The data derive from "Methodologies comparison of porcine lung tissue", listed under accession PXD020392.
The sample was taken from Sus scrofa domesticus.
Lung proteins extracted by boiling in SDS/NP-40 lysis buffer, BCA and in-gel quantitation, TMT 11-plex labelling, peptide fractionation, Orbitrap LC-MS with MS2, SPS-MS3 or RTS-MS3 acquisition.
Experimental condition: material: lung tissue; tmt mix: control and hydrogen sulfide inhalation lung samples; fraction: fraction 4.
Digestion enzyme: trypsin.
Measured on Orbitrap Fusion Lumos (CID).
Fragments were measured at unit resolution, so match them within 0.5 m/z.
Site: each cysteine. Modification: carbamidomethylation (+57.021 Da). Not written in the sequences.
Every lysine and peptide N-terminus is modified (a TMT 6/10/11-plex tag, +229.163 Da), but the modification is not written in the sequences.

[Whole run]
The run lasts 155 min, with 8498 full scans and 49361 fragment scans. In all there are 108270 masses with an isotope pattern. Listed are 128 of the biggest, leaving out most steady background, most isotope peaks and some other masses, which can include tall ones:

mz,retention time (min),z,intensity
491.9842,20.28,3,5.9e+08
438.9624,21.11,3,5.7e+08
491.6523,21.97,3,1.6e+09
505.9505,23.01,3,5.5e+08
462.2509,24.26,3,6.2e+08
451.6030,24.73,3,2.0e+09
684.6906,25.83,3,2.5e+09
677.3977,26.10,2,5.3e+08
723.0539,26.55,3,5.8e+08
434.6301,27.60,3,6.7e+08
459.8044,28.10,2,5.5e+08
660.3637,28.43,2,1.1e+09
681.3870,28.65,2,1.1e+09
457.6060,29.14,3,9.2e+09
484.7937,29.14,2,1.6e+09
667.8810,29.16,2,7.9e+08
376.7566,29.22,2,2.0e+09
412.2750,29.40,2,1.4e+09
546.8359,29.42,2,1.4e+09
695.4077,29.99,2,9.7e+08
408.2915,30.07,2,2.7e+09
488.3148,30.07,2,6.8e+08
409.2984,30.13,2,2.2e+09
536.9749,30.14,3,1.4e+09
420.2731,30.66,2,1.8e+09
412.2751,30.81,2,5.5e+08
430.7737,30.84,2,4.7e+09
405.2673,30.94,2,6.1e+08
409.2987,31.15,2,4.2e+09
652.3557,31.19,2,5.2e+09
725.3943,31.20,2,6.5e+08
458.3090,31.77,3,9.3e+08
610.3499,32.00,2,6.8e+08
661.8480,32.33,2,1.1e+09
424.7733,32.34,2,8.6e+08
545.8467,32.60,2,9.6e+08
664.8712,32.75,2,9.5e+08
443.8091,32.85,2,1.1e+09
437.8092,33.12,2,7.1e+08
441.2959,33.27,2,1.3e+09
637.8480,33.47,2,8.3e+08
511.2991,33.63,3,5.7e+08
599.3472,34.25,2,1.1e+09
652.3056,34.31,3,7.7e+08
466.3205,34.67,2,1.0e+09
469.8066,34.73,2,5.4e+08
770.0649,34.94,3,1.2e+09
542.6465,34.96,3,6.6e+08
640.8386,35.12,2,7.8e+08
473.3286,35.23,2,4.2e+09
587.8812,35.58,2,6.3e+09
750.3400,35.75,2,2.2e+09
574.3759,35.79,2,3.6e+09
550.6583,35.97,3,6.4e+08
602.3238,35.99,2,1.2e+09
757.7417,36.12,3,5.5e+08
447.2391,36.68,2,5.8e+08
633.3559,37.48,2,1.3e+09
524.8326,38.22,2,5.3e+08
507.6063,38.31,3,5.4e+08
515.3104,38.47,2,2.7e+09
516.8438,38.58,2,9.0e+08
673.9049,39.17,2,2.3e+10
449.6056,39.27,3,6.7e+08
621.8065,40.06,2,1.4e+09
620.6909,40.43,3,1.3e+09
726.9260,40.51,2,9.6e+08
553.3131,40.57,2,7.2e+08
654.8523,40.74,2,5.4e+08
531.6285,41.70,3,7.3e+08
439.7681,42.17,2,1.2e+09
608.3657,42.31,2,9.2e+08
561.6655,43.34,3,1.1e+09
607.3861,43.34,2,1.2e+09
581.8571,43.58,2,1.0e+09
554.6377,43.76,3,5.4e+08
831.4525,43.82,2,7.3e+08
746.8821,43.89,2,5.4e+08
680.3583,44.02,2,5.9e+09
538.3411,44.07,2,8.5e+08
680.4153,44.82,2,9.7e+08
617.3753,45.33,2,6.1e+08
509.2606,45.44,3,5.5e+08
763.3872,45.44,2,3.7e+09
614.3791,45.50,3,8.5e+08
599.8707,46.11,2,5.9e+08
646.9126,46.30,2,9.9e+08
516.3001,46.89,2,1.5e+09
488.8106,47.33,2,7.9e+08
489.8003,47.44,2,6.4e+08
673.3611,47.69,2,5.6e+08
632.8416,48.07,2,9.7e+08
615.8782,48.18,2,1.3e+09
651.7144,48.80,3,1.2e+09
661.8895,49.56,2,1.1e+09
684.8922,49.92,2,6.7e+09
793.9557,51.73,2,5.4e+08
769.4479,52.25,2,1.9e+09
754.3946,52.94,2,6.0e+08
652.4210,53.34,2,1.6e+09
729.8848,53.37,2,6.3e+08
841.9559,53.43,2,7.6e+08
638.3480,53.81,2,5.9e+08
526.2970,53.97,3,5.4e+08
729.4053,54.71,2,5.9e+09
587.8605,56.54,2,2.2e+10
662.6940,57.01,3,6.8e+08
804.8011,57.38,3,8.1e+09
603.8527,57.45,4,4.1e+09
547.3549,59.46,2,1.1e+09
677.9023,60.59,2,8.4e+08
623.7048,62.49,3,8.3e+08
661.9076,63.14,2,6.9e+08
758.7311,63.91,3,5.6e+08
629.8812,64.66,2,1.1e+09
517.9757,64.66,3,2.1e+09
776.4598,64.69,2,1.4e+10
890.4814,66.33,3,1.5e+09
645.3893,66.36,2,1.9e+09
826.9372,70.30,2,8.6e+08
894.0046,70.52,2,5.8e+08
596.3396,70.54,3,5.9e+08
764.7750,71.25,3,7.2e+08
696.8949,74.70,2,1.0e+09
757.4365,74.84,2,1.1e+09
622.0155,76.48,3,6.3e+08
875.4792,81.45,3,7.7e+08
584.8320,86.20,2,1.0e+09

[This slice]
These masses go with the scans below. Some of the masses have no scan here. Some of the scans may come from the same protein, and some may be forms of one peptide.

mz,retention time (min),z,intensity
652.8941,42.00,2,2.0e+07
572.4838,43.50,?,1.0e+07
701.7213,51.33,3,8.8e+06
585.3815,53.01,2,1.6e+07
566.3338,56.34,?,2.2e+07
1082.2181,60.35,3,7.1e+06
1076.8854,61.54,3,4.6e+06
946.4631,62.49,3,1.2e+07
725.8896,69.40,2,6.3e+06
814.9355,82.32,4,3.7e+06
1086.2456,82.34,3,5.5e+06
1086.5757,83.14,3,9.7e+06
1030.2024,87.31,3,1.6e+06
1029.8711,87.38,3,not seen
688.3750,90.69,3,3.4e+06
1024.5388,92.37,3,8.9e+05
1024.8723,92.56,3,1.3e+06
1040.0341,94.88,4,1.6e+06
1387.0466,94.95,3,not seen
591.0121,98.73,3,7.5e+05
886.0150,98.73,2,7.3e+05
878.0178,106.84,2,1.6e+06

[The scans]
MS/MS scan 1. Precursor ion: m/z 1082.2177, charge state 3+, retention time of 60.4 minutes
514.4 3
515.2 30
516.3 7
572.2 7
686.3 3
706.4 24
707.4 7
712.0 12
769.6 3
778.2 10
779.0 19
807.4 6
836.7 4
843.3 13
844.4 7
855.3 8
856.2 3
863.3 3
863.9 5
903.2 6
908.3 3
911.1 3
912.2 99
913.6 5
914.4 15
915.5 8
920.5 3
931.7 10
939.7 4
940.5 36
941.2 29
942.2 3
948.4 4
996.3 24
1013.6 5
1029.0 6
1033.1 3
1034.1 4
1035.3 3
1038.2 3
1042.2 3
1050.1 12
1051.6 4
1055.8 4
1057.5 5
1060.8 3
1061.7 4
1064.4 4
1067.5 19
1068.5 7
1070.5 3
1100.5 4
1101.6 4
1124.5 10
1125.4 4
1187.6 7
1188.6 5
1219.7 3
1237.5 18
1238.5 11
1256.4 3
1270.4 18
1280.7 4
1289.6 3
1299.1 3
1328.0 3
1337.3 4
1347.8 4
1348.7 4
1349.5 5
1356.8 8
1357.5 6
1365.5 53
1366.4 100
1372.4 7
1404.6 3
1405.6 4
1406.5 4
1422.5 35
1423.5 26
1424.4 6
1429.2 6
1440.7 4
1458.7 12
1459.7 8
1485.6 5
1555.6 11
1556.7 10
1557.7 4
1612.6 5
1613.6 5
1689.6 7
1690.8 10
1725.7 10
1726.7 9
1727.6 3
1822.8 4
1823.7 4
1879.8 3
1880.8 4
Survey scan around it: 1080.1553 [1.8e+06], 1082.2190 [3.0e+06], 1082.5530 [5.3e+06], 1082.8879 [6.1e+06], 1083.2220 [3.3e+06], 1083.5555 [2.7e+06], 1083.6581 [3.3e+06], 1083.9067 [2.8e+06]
Assignment: GLDGP(ox)P(ox)GPDGLQGPP(ox)GPP(ox)GTSSVAHGFLITR - moderate
Source protein: Collagen type IV alpha 5 chain (COL4A5, A0A8D1DQ83), if the peptide is right
Annotation: 912.2 -> y18++, 1365.5 -> b12+ or y28++, 940.5 -> y19++, 1422.5 -> b13+, 515.2 -> b3+, 1423.5 -> b13+ M+1, 706.4 -> y6+, 1067.5 -> b9+, 1270.4 -> b25++, 1237.5 -> b11+, 914.4 -> y8+, 843.3 -> y7+, 712.0 -> b13++, 1458.7 -> y14+, 1555.6 -> y15+, 1238.5 -> b11+ M+1, 1556.7 -> y15+ M+1, 778.2 -> y15++, 1725.7 -> y17+, 1124.5 -> b10+, 1726.7 -> y17+ M+1, 855.3 -> b7+, 1459.7 -> y14+ M+1, 915.5 -> y8+ M+1, 516.3 -> b3+ M+1, 1068.5 -> b9+ M+1, 844.4 -> y7+ M+1, 572.2 -> b4+, 707.4 -> y6+ M+1, 1187.6 -> y11+, 1013.6 -> y9+, 1188.6 -> y11+ M+1, 1440.7 -> y14-H2O+, 1405.6 -> b13-NH3+, 1125.4 -> b10+ M+1, 1100.5 -> y10+, 1280.7 -> y26++, 1823.7 -> y18+ M+1, 1822.8 -> y18+, 1880.8 -> y19+ M+1, 1406.5 -> b13-NH3+ M+1, 1879.8 -> y19+, 856.2 -> b7+ M+1, 1404.6 -> b13-H2O+, 863.3 -> y17++

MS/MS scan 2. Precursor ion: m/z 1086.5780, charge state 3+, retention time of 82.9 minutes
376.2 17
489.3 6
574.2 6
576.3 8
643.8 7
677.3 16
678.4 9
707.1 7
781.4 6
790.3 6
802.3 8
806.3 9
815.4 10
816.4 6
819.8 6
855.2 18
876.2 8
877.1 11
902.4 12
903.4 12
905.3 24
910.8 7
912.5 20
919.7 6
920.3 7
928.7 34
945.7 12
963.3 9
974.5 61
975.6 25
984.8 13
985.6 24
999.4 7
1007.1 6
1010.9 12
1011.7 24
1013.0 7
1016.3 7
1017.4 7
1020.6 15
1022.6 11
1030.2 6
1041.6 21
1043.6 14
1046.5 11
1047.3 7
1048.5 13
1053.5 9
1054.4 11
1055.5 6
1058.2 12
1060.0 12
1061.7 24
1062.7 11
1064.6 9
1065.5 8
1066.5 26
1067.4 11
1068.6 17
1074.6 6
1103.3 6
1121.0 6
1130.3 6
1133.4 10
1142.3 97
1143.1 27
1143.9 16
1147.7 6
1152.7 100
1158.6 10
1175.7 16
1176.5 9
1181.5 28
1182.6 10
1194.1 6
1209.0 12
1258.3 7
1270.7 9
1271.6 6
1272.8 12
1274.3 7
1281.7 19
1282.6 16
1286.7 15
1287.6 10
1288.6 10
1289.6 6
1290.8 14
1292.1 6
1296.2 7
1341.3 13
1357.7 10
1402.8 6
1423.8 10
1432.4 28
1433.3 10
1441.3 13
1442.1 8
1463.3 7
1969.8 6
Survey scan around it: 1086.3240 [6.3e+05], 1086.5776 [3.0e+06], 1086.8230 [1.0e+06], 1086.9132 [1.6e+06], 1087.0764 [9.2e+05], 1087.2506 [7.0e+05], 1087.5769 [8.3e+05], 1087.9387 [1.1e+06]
Assignment: GLETTATYDPATEEFILNSPTVTSIK isolated at M+1 - very strong
Source protein: Acyl-coenzyme A oxidase (ACOX1, A0A8D2CCW2)
Annotation: 1142.3 -> b19++, 974.5 -> y7+, 928.7 -> b15++, 1181.5 -> b9+, 1432.4 -> b25-H2O++, 1066.5 -> b8+, 975.6 -> y7+ M+1, 1061.7 -> y8+, 1041.6 -> b17++, 1281.7 -> b22-H2O++, 855.2 -> b14++, 376.2 -> y1+, 677.3 -> y4+, 1175.7 -> y9+, 1290.8 -> b22++, 1043.6 -> y8-H2O+, 1341.3 -> b23++, 1048.5 -> b8-H2O+, 1441.3 -> b25++, 984.8 -> b16++, 945.7 -> y15-H2O++, 1062.7 -> y8+ M+1, 1067.4 -> b8+ M+1, 1288.6 -> y10+, 1158.6 -> y9-NH3+, 1182.6 -> b9+ M+1, 678.4 -> y4+ M+1, 1270.7 -> y10-H2O+, 1176.5 -> y9+ M+1, 576.3 -> y3+, 802.3 -> b6+, 790.3 -> b13++, 1289.6 -> y10+ M+1, 781.4 -> b13-H2O++, 489.3 -> y2+

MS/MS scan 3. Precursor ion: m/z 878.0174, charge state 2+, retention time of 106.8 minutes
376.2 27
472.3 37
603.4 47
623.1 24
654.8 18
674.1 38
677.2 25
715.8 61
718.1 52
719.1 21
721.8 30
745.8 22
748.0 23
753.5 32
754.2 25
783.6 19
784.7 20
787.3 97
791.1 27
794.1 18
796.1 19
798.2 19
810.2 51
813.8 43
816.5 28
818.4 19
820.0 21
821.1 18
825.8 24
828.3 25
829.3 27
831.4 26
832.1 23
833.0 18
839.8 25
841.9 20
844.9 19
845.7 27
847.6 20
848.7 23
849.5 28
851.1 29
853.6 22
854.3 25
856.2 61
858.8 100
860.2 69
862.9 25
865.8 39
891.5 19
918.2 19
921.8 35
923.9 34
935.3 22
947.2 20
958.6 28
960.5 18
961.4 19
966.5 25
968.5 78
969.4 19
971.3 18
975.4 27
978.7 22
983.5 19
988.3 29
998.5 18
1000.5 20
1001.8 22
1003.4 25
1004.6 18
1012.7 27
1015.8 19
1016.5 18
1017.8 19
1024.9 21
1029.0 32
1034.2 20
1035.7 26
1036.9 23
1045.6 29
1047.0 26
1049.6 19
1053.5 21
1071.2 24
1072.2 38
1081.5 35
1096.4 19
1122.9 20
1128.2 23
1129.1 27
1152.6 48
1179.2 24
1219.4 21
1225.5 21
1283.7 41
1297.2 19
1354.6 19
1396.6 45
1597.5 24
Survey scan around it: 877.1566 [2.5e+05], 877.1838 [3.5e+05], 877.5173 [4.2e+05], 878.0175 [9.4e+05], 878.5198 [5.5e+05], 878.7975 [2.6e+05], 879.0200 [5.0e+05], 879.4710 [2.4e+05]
Assignment: ELMALPVLEELLR - very strong
Source protein: Protein O-mannosyl-transferase TMTC3 (A0A8D1LQP4)
Annotation: 787.3 -> b5+, 968.5 -> y8+, 1152.6 -> y10+, 603.4 -> b3+, 1396.6 -> y12+, 1283.7 -> y11+, 472.3 -> b2+, 1081.5 -> y9+, 1225.5 -> b9+, 983.5 -> b7+, 1354.6 -> b10+, 969.4 -> y8+ M+1

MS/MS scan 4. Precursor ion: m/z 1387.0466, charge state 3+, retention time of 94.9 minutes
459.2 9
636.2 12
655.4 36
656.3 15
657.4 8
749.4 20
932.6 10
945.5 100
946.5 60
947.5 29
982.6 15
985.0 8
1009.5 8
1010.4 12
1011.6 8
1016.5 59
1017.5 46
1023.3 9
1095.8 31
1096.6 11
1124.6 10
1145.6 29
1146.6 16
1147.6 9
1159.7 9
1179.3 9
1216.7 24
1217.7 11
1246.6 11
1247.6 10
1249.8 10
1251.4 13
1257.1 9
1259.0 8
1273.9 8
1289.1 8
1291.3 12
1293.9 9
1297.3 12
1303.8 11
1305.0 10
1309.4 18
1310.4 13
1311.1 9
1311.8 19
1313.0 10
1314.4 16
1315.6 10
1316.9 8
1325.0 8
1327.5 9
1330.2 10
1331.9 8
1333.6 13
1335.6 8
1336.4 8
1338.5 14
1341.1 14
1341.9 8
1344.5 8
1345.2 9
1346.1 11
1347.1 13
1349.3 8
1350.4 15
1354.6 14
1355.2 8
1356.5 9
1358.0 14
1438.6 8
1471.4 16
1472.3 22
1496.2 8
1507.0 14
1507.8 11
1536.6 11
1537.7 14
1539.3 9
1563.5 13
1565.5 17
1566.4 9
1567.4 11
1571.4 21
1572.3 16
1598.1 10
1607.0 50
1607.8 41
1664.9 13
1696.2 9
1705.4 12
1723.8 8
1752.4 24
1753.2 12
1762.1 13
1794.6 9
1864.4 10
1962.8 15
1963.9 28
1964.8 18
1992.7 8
Assignment: TQPVGPTVDGGAQVQQAVNIECLSDFAEAPVLSVQFR isolated at M+2 - moderate / TQPVGPTVDGGAQVQQAVN(deam)IECLSDFAEAPVLSVQFR isolated at M+1 - very weak
Source protein: AP-2 complex subunit alpha (A0A480KUZ3), if the peptide is right
Annotation, taking the likeliest candidate: 945.5 -> y8+, 946.5 -> y8+ M+1, 1016.5 -> y9+, 1607.0 -> b29++, 1017.5 -> y9+ M+1, 655.4 -> b4+, 1095.8 -> b20++, 1145.6 -> y10+, 1216.7 -> y11+, 1571.4 -> b28++, 749.4 -> y6+, 1309.4 -> b12+, 1471.4 -> b26++, 1146.6 -> y10+ M+1, 656.3 -> b4+ M+1, 1962.8 -> b18+, 1507.0 -> b27++, 1664.9 -> b15+, 1310.4 -> b12+ M+1, 636.2 -> y5+, 1217.7 -> y11+ M+1, 1536.6 -> b14+, 1124.6 -> b9+, 1311.1 -> y23++, 459.2 -> b2+, 1723.8 -> y32++, 1009.5 -> b8+

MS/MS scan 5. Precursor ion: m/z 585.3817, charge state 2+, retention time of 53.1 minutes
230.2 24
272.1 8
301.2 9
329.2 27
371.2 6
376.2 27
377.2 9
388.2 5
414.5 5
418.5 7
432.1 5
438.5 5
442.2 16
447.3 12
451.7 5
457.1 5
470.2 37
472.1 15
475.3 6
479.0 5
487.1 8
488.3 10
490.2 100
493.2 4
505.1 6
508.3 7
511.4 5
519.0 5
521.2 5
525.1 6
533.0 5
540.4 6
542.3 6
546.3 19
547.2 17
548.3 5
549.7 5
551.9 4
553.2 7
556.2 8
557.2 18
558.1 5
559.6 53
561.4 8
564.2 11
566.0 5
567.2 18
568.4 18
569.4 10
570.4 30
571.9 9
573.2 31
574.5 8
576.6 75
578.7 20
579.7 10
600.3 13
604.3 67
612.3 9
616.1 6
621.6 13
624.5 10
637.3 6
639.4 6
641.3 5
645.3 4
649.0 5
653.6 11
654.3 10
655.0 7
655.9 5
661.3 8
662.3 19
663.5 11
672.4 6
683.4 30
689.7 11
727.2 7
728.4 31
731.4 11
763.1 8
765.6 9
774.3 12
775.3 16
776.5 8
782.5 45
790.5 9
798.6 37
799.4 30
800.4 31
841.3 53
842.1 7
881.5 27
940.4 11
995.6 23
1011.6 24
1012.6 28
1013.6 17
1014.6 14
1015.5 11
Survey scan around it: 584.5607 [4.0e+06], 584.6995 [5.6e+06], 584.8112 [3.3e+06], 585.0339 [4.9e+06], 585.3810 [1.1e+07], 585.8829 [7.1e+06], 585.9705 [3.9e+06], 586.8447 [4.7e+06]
Assignment: VIQIVVNR - very strong
Source protein: AP-2 complex subunit alpha (A0A480KUZ3)
Annotation: 576.6 -> precursor-H2O++, 841.3 -> y7+, 782.5 -> b5+, 470.2 -> y4-NH3+, 728.4 -> y6+, 570.4 -> b3+, 683.4 -> b4+, 329.2 -> b1+, 881.5 -> b6+, 995.6 -> b7+, 442.2 -> b2+, 600.3 -> y5+, 301.2 -> a1+, 272.1 -> y2-NH3+, 371.2 -> y3-NH3+, 542.3 -> a3+, 388.2 -> y3+

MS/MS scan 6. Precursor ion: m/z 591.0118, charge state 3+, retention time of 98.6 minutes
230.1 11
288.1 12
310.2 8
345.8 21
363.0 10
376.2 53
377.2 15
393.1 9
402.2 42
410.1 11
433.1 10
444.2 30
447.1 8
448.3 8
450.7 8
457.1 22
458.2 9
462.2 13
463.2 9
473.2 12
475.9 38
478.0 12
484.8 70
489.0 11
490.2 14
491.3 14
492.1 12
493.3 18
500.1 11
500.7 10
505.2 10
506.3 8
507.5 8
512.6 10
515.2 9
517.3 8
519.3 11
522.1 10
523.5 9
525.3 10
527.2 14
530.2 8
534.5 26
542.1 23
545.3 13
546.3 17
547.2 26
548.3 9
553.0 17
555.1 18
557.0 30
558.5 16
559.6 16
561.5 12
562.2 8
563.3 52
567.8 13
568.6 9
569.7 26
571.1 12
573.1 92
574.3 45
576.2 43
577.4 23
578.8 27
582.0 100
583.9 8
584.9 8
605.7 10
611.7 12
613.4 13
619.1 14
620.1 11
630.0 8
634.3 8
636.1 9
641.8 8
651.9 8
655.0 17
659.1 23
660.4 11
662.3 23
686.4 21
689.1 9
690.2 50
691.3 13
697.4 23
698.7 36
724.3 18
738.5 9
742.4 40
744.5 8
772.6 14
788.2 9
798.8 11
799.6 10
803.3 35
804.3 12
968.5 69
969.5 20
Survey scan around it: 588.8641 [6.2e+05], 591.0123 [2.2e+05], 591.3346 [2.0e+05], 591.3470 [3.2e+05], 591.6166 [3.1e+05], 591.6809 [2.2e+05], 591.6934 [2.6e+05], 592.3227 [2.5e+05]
Assignment: ELM(ox)ALPVLEELLR - very strong
Source protein: Protein O-mannosyl-transferase TMTC3 (A0A8D1LQP4)
Annotation: 484.8 -> y8++, 968.5 -> y8+, 690.2 -> b4+, 742.4 -> b11++, 803.3 -> b5+, 557.0 -> b8++, 444.2 -> a2+, 969.5 -> y8+ M+1, 691.3 -> b4+ M+1, 288.1 -> y2+, 804.3 -> b5+ M+1, 500.1 -> b7++, 530.2 -> y4+, 450.7 -> b6++, 310.2 -> b3++

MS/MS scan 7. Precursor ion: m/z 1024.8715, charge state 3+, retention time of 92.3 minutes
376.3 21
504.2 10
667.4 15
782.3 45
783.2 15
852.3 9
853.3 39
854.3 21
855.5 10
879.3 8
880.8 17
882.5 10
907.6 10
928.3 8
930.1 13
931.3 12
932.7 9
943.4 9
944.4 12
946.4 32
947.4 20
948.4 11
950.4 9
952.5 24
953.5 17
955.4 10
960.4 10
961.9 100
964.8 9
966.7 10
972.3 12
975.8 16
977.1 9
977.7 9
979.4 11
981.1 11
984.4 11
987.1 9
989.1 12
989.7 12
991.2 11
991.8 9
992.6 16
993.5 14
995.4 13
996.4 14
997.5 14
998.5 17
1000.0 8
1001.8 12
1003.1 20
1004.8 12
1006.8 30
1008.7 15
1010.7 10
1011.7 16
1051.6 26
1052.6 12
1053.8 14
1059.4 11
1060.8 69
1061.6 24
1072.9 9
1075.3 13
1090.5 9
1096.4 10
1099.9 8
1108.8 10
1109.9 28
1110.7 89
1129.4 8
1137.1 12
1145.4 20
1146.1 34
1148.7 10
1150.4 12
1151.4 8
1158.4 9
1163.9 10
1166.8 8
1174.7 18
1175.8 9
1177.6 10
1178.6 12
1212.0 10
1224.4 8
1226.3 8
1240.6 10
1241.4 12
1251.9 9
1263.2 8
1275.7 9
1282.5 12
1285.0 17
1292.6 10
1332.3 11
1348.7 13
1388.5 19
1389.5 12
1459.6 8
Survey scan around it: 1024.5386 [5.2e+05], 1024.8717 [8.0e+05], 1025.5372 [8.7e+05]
Assignment: SGGDLTSVDPMVLEQYVVVADYQK isolated at M+1 - strong / SGGDLTSVDPMVLEQ(deam)YVVVADYQK - very weak
Source protein: SH3 and PX domains 2B (SH3PXD2B, A0A5G2QR03)
Annotation, taking the likeliest candidate: 961.9 -> b16++, 1060.8 -> b18++, 782.3 -> y4+, 853.3 -> y5+, 946.4 -> b8+, 1051.6 -> y7+, 952.5 -> y6+, 854.3 -> y5+ M+1, 376.3 -> y1+, 947.4 -> b8+ M+1, 953.5 -> y6+ M+1, 667.4 -> y3+, 783.2 -> y4+ M+1, 1348.7 -> b23++, 1052.6 -> y7+ M+1, 504.2 -> y2+, 1158.4 -> b10+, 928.3 -> b8-H2O+

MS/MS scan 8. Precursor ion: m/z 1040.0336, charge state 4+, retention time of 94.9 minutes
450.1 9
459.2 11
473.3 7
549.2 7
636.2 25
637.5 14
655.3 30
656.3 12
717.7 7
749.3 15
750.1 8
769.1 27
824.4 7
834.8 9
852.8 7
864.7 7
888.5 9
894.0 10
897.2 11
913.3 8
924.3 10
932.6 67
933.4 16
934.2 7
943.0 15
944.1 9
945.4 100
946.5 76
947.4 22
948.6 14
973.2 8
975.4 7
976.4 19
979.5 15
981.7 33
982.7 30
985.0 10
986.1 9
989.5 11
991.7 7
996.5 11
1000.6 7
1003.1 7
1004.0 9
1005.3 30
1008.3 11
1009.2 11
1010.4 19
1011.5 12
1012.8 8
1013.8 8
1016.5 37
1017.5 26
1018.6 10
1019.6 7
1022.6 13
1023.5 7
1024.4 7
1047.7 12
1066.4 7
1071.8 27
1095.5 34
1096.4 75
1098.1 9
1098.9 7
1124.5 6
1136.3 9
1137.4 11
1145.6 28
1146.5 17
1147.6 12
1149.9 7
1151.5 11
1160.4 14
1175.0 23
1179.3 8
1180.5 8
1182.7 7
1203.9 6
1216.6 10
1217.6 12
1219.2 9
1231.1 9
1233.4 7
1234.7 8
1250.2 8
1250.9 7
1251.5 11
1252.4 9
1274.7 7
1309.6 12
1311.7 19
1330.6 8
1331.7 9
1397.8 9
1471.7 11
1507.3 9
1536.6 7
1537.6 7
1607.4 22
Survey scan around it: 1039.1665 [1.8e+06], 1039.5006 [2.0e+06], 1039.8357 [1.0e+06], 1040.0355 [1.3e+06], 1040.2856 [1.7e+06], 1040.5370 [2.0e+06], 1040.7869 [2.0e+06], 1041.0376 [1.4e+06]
Assignment: TQPVGPTVDGGAQVQQAVNIECLSDFAEAPVLSVQFR - strong
Source protein: AP-2 complex subunit alpha (A0A480KUZ3)
Annotation: 945.4 -> y8+, 946.5 -> y8+ M+1, 932.6 -> b17++, 1016.5 -> y9+, 1095.5 -> b20++, 981.7 -> b18++, 655.3 -> b4+, 1145.6 -> y10+, 1017.5 -> y9+ M+1, 636.2 -> y5+, 1146.5 -> y10+ M+1, 749.3 -> y6+, 656.3 -> b4+ M+1, 1309.6 -> b12+, 459.2 -> b2+, 1216.6 -> y11+, 1098.1 -> y19++, 1231.1 -> b22-H2O++, 1397.8 -> b25++, 450.1 -> y3+, 750.1 -> y6+ M+1, 1537.6 -> b14+ M+1, 549.2 -> y4+, 473.3 -> y8++, 1536.6 -> b14+, 1124.5 -> b9+

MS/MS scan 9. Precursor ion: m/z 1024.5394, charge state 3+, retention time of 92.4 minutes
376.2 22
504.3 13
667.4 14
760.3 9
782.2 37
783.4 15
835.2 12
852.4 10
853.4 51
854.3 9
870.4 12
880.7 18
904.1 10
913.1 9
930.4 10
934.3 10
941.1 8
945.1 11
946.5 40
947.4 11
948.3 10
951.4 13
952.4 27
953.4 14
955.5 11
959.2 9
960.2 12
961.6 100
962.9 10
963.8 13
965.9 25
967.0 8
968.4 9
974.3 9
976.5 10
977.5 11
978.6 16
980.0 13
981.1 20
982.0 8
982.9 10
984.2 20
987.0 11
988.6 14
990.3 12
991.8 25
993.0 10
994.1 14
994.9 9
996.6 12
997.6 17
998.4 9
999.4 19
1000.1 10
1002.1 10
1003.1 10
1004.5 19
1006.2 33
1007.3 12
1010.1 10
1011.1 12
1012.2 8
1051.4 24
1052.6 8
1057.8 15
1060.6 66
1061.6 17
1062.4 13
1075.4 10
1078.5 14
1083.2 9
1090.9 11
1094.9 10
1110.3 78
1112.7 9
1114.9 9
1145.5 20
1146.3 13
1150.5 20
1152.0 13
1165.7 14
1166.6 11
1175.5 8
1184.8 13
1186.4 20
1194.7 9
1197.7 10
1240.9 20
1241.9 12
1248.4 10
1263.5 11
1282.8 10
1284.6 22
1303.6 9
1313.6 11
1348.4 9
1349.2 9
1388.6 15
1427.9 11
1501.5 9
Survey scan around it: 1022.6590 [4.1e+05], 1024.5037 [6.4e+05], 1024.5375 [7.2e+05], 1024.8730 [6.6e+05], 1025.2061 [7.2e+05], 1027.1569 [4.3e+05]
Assignment: SGGDLTSVDPMVLEQYVVVADYQK - very strong
Source protein: SH3 and PX domains 2B (SH3PXD2B, A0A5G2QR03)
Annotation: 961.6 -> b16++, 1110.3 -> b19++, 1060.6 -> b18++, 853.4 -> y5+, 946.5 -> b8+, 782.2 -> y4+, 1006.2 -> y15++, 952.4 -> y6+, 1051.4 -> y7+, 1284.6 -> b22++, 376.2 -> y1+, 1145.5 -> b20++, 1150.5 -> y8+, 1388.6 -> b12+, 783.4 -> y4+ M+1, 953.4 -> y6+ M+1, 667.4 -> y3+, 504.3 -> y2+, 1011.1 -> b17++, 1313.6 -> y9+, 947.4 -> b8+ M+1, 760.3 -> b6+, 854.3 -> y5+ M+1, 1052.6 -> y7+ M+1

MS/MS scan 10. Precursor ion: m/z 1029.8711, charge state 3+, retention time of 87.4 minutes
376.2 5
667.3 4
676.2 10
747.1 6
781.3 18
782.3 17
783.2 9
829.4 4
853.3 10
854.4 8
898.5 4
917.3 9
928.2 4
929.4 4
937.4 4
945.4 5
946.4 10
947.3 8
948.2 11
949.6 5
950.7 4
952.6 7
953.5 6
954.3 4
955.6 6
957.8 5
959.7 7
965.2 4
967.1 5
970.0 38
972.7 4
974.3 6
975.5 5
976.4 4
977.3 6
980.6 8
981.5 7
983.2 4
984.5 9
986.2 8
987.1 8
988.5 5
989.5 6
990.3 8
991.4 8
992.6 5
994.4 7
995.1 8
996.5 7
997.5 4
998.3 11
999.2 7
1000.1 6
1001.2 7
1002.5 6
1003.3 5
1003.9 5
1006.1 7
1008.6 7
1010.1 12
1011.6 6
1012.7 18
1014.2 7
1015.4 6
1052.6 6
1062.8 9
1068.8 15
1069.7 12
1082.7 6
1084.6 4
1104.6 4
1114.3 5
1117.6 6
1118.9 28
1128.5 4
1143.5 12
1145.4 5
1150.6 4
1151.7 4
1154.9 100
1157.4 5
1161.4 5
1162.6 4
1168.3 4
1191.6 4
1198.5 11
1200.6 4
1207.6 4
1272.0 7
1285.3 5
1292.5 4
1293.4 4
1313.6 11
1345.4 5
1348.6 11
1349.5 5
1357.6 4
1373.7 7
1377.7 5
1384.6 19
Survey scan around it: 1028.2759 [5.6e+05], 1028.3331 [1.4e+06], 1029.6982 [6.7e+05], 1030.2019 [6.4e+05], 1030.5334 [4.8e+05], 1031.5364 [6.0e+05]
Compared with scan 9, the neutral mass is about 16.00 Da heavier. The peaks in common include that scan's b8+, y1+, y3+, y5+, y8+ and y9+. Moved by the same mass, divided by the ion's charge: scan 9's b18++ to 1068.8.
Assignment: SGGDLTSVDPM(ox)VLEQYVVVADYQK - strong
Source protein: SH3 and PX domains 2B (SH3PXD2B, A0A5G2QR03)
Annotation: 1068.8 -> b18++, 1010.1 -> b17-H2O++, 1348.6 -> y22-H2O++, 1313.6 -> y9+, 853.3 -> y5+, 946.4 -> b8+, 376.2 -> y1+, 1150.6 -> y8+, 667.3 -> y3+

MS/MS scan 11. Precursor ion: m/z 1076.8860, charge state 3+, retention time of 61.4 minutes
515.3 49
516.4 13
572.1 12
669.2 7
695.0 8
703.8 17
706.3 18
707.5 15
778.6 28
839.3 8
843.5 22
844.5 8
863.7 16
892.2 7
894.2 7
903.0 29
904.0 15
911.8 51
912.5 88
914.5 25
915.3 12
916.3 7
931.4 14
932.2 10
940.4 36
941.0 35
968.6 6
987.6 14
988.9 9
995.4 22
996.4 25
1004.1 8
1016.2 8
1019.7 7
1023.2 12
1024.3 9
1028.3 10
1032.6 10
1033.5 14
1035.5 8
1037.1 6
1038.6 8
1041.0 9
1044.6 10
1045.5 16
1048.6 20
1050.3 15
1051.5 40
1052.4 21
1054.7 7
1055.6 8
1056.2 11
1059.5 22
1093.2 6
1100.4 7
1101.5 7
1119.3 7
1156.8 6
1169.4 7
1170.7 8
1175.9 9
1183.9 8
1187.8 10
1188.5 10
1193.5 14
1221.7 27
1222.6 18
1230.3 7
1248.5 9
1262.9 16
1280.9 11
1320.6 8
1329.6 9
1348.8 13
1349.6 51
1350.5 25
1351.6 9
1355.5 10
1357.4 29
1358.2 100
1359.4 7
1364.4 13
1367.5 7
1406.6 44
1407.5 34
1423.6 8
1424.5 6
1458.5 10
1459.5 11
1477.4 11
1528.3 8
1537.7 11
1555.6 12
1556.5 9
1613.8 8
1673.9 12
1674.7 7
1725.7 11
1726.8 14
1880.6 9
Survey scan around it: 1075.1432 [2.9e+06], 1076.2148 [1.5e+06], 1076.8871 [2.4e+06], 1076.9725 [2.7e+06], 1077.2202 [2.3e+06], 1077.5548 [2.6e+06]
Assignment: GLDGPP(ox)GPDGLQGPP(ox)GPP(ox)GTSSVAHGFLITR - moderate / GLDGPP(ox)GPDGLQGPP(ox)GP(ox)PGTSSVAHGFLITR - very weak
Source protein: Collagen type IV alpha 5 chain (COL4A5, A0A8D1DQ83), if the peptide is right
Annotation, taking the likeliest candidate: 912.5 -> y18++, 1349.6 -> b12+, 515.3 -> b3+, 1406.6 -> b13+, 1051.5 -> b9+, 940.4 -> y19++, 1407.5 -> b13+ M+1, 903.0 -> y18-H2O++, 778.6 -> y15++, 1221.7 -> b11+, 914.5 -> y8+, 1350.5 -> b12+ M+1, 843.5 -> y7+, 1052.4 -> b9+ M+1, 706.3 -> y6+, 1222.6 -> b11+ M+1, 863.7 -> y17++, 1193.5 -> b24++, 1726.8 -> y17+ M+1, 1033.5 -> b9-H2O+, 1364.4 -> b27++, 1348.8 -> y28-H2O++, 516.4 -> b3+ M+1, 1673.9 -> b16+, 915.3 -> y8+ M+1, 1477.4 -> b29++, 1725.7 -> y17+, 1280.9 -> y26++, 1329.6 -> y27++, 844.5 -> y7+ M+1, 839.3 -> b7+, 669.2 -> b5+

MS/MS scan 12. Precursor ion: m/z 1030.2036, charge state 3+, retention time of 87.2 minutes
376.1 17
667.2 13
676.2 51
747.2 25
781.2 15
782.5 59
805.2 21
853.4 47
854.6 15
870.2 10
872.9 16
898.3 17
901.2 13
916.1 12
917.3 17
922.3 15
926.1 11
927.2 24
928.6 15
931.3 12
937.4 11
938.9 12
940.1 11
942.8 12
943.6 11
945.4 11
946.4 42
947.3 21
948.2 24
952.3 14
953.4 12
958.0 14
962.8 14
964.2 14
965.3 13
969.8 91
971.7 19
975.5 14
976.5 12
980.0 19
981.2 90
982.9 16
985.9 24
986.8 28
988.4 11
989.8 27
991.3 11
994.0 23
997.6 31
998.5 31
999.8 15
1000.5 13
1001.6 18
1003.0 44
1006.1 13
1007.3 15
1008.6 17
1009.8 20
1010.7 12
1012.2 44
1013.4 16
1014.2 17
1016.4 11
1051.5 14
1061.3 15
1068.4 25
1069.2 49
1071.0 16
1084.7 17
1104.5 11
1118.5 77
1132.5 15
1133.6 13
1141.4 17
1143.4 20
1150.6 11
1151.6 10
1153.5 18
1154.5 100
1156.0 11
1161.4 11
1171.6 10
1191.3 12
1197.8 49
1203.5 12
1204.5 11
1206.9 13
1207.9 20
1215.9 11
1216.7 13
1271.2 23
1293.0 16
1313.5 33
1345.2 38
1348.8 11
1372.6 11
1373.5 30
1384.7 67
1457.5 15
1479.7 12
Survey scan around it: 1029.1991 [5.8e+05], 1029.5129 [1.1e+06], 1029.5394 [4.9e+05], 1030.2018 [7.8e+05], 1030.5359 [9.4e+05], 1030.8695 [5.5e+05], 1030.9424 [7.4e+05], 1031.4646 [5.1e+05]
Assignment: SGGDLTSVDPM(ox)VLEQYVVVADYQK isolated at M+1 - moderate / SGGDLTSVDP(ox)MVLEQYVVVADYQK isolated at M+1 - very weak
Source protein: SH3 and PX domains 2B (SH3PXD2B, A0A5G2QR03)
Annotation, taking the likeliest candidate: 969.8 -> b16++, 1118.5 -> b19++, 782.5 -> y4+, 853.4 -> y5+, 946.4 -> b8+, 1313.5 -> y9+, 1068.4 -> b18++, 947.3 -> b8+ M+1, 1153.5 -> b20++, 376.1 -> y1+, 1014.2 -> y15++, 1061.3 -> b9+, 854.6 -> y5+ M+1, 952.3 -> y6+, 1051.5 -> y7+, 667.2 -> y3+, 1150.6 -> y8+

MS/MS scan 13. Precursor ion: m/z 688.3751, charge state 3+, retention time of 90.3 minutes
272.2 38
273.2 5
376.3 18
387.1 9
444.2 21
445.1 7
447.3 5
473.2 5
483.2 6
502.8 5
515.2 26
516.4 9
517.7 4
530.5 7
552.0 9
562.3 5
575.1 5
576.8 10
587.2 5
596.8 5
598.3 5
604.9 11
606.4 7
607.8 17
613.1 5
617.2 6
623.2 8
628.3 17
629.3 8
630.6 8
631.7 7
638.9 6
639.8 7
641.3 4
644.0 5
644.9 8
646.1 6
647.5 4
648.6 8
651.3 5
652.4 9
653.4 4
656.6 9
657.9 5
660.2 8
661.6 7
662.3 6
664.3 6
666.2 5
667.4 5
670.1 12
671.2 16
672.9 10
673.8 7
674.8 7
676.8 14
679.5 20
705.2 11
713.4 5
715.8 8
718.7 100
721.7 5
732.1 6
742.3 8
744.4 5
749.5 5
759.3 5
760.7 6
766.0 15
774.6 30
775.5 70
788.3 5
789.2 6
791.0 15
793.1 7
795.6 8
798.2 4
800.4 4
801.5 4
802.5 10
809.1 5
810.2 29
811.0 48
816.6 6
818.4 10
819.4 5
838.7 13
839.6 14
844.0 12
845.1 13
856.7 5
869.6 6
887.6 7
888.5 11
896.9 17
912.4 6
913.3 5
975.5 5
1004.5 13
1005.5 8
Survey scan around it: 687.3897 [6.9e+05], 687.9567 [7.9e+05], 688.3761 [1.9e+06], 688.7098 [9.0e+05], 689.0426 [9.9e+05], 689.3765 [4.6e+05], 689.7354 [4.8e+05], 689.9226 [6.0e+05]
Assignment: VGGYVLGEFGNLIAGDPR - very strong
Source protein: AP-2 complex subunit alpha (A0A480KUZ3)
Annotation: 718.7 -> b12++, 811.0 -> y15++, 272.2 -> y2+, 515.2 -> y5+, 444.2 -> y4+, 628.3 -> y6+, 896.9 -> b16++, 766.0 -> b13-H2O++, 839.6 -> y16++, 1004.5 -> b8+, 604.9 -> b10++, 818.4 -> b6+, 387.1 -> y3+, 516.4 -> y5+ M+1, 629.3 -> y6+ M+1, 623.2 -> y12++, 1005.5 -> b8+ M+1, 606.4 -> b4+, 445.1 -> y4+ M+1, 819.4 -> b6+ M+1

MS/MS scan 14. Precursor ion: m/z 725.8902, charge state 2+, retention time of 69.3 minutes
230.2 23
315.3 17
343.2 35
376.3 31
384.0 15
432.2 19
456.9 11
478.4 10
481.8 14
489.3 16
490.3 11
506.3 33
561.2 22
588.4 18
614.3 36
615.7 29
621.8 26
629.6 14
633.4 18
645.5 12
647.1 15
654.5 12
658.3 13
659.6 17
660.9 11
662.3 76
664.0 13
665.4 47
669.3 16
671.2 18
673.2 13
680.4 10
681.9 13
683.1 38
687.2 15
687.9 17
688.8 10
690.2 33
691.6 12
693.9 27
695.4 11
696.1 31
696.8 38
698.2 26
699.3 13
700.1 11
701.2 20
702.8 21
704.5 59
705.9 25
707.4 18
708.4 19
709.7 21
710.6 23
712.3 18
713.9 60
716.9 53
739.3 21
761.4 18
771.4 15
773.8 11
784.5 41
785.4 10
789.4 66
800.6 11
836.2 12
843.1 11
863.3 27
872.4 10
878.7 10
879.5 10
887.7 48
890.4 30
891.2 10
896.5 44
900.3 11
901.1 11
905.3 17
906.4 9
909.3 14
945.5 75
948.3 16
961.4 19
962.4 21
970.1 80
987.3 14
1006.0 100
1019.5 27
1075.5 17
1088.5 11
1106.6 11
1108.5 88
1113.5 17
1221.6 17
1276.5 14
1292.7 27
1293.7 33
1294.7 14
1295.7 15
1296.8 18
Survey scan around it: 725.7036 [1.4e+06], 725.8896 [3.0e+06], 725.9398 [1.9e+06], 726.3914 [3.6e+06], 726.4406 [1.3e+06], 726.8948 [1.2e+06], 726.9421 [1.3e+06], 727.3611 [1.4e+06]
Assignment: LFGDVEESLGR - very strong
Source protein: Conserved oligomeric Golgi complex subunit 8 (A0A8D1Z2P7)
Annotation: 1108.5 -> y10+, 662.3 -> b4+, 789.4 -> y7+, 716.9 -> precursor-H2O++, 343.2 -> b1+, 690.2 -> y6+, 890.4 -> b6+, 1019.5 -> b7+, 561.2 -> y5+, 961.4 -> y9+, 432.2 -> y4+, 761.4 -> b5+, 771.4 -> y7-H2O+, 1276.5 -> b10+, 490.3 -> b2+, 1088.5 -> b8-H2O+, 1106.6 -> b8+, 872.4 -> b6-H2O+, 891.2 -> b6+ M+1

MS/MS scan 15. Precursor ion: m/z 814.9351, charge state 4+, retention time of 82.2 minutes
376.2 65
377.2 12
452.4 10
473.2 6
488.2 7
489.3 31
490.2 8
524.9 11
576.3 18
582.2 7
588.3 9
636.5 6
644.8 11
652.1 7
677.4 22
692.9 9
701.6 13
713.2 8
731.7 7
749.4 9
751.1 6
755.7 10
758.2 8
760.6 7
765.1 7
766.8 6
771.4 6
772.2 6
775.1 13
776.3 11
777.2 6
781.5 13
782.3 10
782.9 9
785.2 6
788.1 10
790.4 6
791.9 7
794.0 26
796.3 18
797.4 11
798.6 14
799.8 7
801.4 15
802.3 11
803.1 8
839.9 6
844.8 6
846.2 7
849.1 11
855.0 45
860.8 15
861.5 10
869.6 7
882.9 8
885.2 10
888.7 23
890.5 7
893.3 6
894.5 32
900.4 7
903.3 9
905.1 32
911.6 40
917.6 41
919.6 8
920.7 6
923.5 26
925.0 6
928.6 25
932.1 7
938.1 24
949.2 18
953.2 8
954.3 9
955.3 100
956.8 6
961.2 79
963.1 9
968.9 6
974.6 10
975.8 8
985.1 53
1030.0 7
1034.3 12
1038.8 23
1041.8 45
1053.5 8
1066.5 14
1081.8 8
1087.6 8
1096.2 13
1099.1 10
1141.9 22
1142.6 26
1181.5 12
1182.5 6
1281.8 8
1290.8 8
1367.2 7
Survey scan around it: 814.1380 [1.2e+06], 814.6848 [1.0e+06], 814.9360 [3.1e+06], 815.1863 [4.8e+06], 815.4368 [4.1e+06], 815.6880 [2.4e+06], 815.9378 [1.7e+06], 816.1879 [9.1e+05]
Assignment: GLETTATYDPATEEFILNSPTVTSIK - very strong
Source protein: Acyl-coenzyme A oxidase (ACOX1, A0A8D2CCW2)
Annotation: 376.2 -> y1+, 985.1 -> b16++, 1041.8 -> b17++, 855.0 -> b14++, 489.3 -> y2+, 928.6 -> b15++, 1038.8 -> y17++, 677.4 -> y4+, 1141.9 -> b19++, 576.3 -> y3+, 1066.5 -> b8+, 775.1 -> y12++, 1096.2 -> y18++, 701.6 -> y11++, 781.5 -> b13-H2O++, 1181.5 -> b9+, 377.2 -> y1+ M+1, 644.8 -> y10++, 974.6 -> y7+, 903.3 -> b7+, 954.3 -> y15++, 588.3 -> y9++, 490.2 -> y2+ M+1, 1281.8 -> b22-H2O++, 1290.8 -> b22++, 790.4 -> b13++, 1182.5 -> b9+ M+1

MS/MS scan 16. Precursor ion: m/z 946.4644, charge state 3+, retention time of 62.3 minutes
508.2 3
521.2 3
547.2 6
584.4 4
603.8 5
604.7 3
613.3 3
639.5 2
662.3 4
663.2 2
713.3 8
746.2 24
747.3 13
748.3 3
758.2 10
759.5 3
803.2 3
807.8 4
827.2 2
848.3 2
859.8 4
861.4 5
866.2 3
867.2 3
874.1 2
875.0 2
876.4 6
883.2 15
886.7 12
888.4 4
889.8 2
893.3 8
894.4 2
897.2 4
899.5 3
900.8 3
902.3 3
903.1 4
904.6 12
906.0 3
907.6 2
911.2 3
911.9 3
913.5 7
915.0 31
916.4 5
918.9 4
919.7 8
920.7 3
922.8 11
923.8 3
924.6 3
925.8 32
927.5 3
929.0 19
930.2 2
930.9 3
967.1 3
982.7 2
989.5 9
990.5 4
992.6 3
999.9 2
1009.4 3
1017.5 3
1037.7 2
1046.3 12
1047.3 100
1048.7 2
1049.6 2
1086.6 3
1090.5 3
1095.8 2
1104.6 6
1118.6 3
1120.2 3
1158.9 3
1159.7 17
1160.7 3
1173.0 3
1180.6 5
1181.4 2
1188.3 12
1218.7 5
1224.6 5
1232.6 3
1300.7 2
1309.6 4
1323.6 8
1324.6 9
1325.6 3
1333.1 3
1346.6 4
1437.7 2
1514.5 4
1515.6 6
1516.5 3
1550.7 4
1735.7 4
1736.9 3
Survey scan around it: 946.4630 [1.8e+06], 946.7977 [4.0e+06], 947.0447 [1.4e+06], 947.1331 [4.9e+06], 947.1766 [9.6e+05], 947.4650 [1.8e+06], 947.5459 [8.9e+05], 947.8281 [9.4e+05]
Assignment: SAYQTIDSEVPADLESRPQGPQGY - strong
Source protein: Angiotensin II receptor associated protein (A0A8D1EVH5)
Annotation: 915.0 -> y17++, 746.2 -> y7+, 747.3 -> y7+ M+1, 1046.3 -> b17++, 758.2 -> y14++, 989.5 -> y9+, 1323.6 -> b10+, 893.3 -> b6+, 1224.6 -> b9+, 1514.5 -> y14+, 1346.6 -> y12+, 902.3 -> y8+, 1118.6 -> y10+, 521.2 -> y5+, 894.4 -> b6+ M+1

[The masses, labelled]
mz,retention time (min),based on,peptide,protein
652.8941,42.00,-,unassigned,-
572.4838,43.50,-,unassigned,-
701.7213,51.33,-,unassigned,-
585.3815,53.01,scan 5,VIQIVVNR,AP-2 complex subunit alpha (A0A480KUZ3)
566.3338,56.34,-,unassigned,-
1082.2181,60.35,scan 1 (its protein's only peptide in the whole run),GLDGP(ox)P(ox)GPDGLQGPP(ox)GPP(ox)GTSSVAHGFLITR (uncertain),"COL4A5, if the peptide is right (rests on one peptide)"
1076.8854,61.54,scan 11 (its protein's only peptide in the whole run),GLDGPP(ox)GPDGLQGPP(ox)GPP(ox)GTSSVAHGFLITR (uncertain),"COL4A5, if the peptide is right (rests on one peptide)"
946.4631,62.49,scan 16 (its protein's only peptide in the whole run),SAYQTIDSEVPADLESRPQGPQGY,Angiotensin II receptor associated protein (A0A8D1EVH5) (rests on one peptide)
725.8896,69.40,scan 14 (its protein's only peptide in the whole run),LFGDVEESLGR,Conserved oligomeric Golgi complex subunit 8 (A0A8D1Z2P7) (rests on one peptide)
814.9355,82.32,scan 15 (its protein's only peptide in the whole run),GLETTATYDPATEEFILNSPTVTSIK,ACOX1 (rests on one peptide)
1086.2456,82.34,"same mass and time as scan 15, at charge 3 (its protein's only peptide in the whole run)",GLETTATYDPATEEFILNSPTVTSIK,ACOX1 (rests on one peptide)
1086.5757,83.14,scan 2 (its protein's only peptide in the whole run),GLETTATYDPATEEFILNSPTVTSIK isolated at M+1,ACOX1 (rests on one peptide)
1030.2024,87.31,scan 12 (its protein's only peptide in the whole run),SGGDLTSVDPM(ox)VLEQYVVVADYQK isolated at M+1 (site uncertain),SH3PXD2B (rests on one peptide)
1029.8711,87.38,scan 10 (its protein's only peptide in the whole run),SGGDLTSVDPM(ox)VLEQYVVVADYQK,SH3PXD2B (rests on one peptide)
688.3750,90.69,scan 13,VGGYVLGEFGNLIAGDPR,AP-2 complex subunit alpha (A0A480KUZ3)
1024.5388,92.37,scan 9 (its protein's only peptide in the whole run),SGGDLTSVDPMVLEQYVVVADYQK,SH3PXD2B (rests on one peptide)
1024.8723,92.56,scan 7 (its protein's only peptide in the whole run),SGGDLTSVDPMVLEQYVVVADYQK isolated at M+1,SH3PXD2B (rests on one peptide)
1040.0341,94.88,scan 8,TQPVGPTVDGGAQVQQAVNIECLSDFAEAPVLSVQFR,AP-2 complex subunit alpha (A0A480KUZ3)
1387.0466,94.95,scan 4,TQPVGPTVDGGAQVQQAVNIECLSDFAEAPVLSVQFR isolated at M+2 (uncertain),"AP-2 complex subunit alpha (A0A480KUZ3), if the peptide is right"
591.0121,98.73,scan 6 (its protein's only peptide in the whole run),ELM(ox)ALPVLEELLR,Protein O-mannosyl-transferase TMTC3 (A0A8D1LQP4) (rests on one peptide)
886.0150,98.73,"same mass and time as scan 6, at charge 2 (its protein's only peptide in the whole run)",ELM(ox)ALPVLEELLR,Protein O-mannosyl-transferase TMTC3 (A0A8D1LQP4) (rests on one peptide)
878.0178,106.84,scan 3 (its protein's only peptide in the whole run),ELMALPVLEELLR,Protein O-mannosyl-transferase TMTC3 (A0A8D1LQP4) (rests on one peptide)

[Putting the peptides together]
- Scans 5, 8 and 13: 3 peptides of AP-2 complex subunit alpha (A0A480KUZ3). These scans cover residues 465-472, 499-516 and 770-806 of its 938 residues. Scan 4 may belong here too.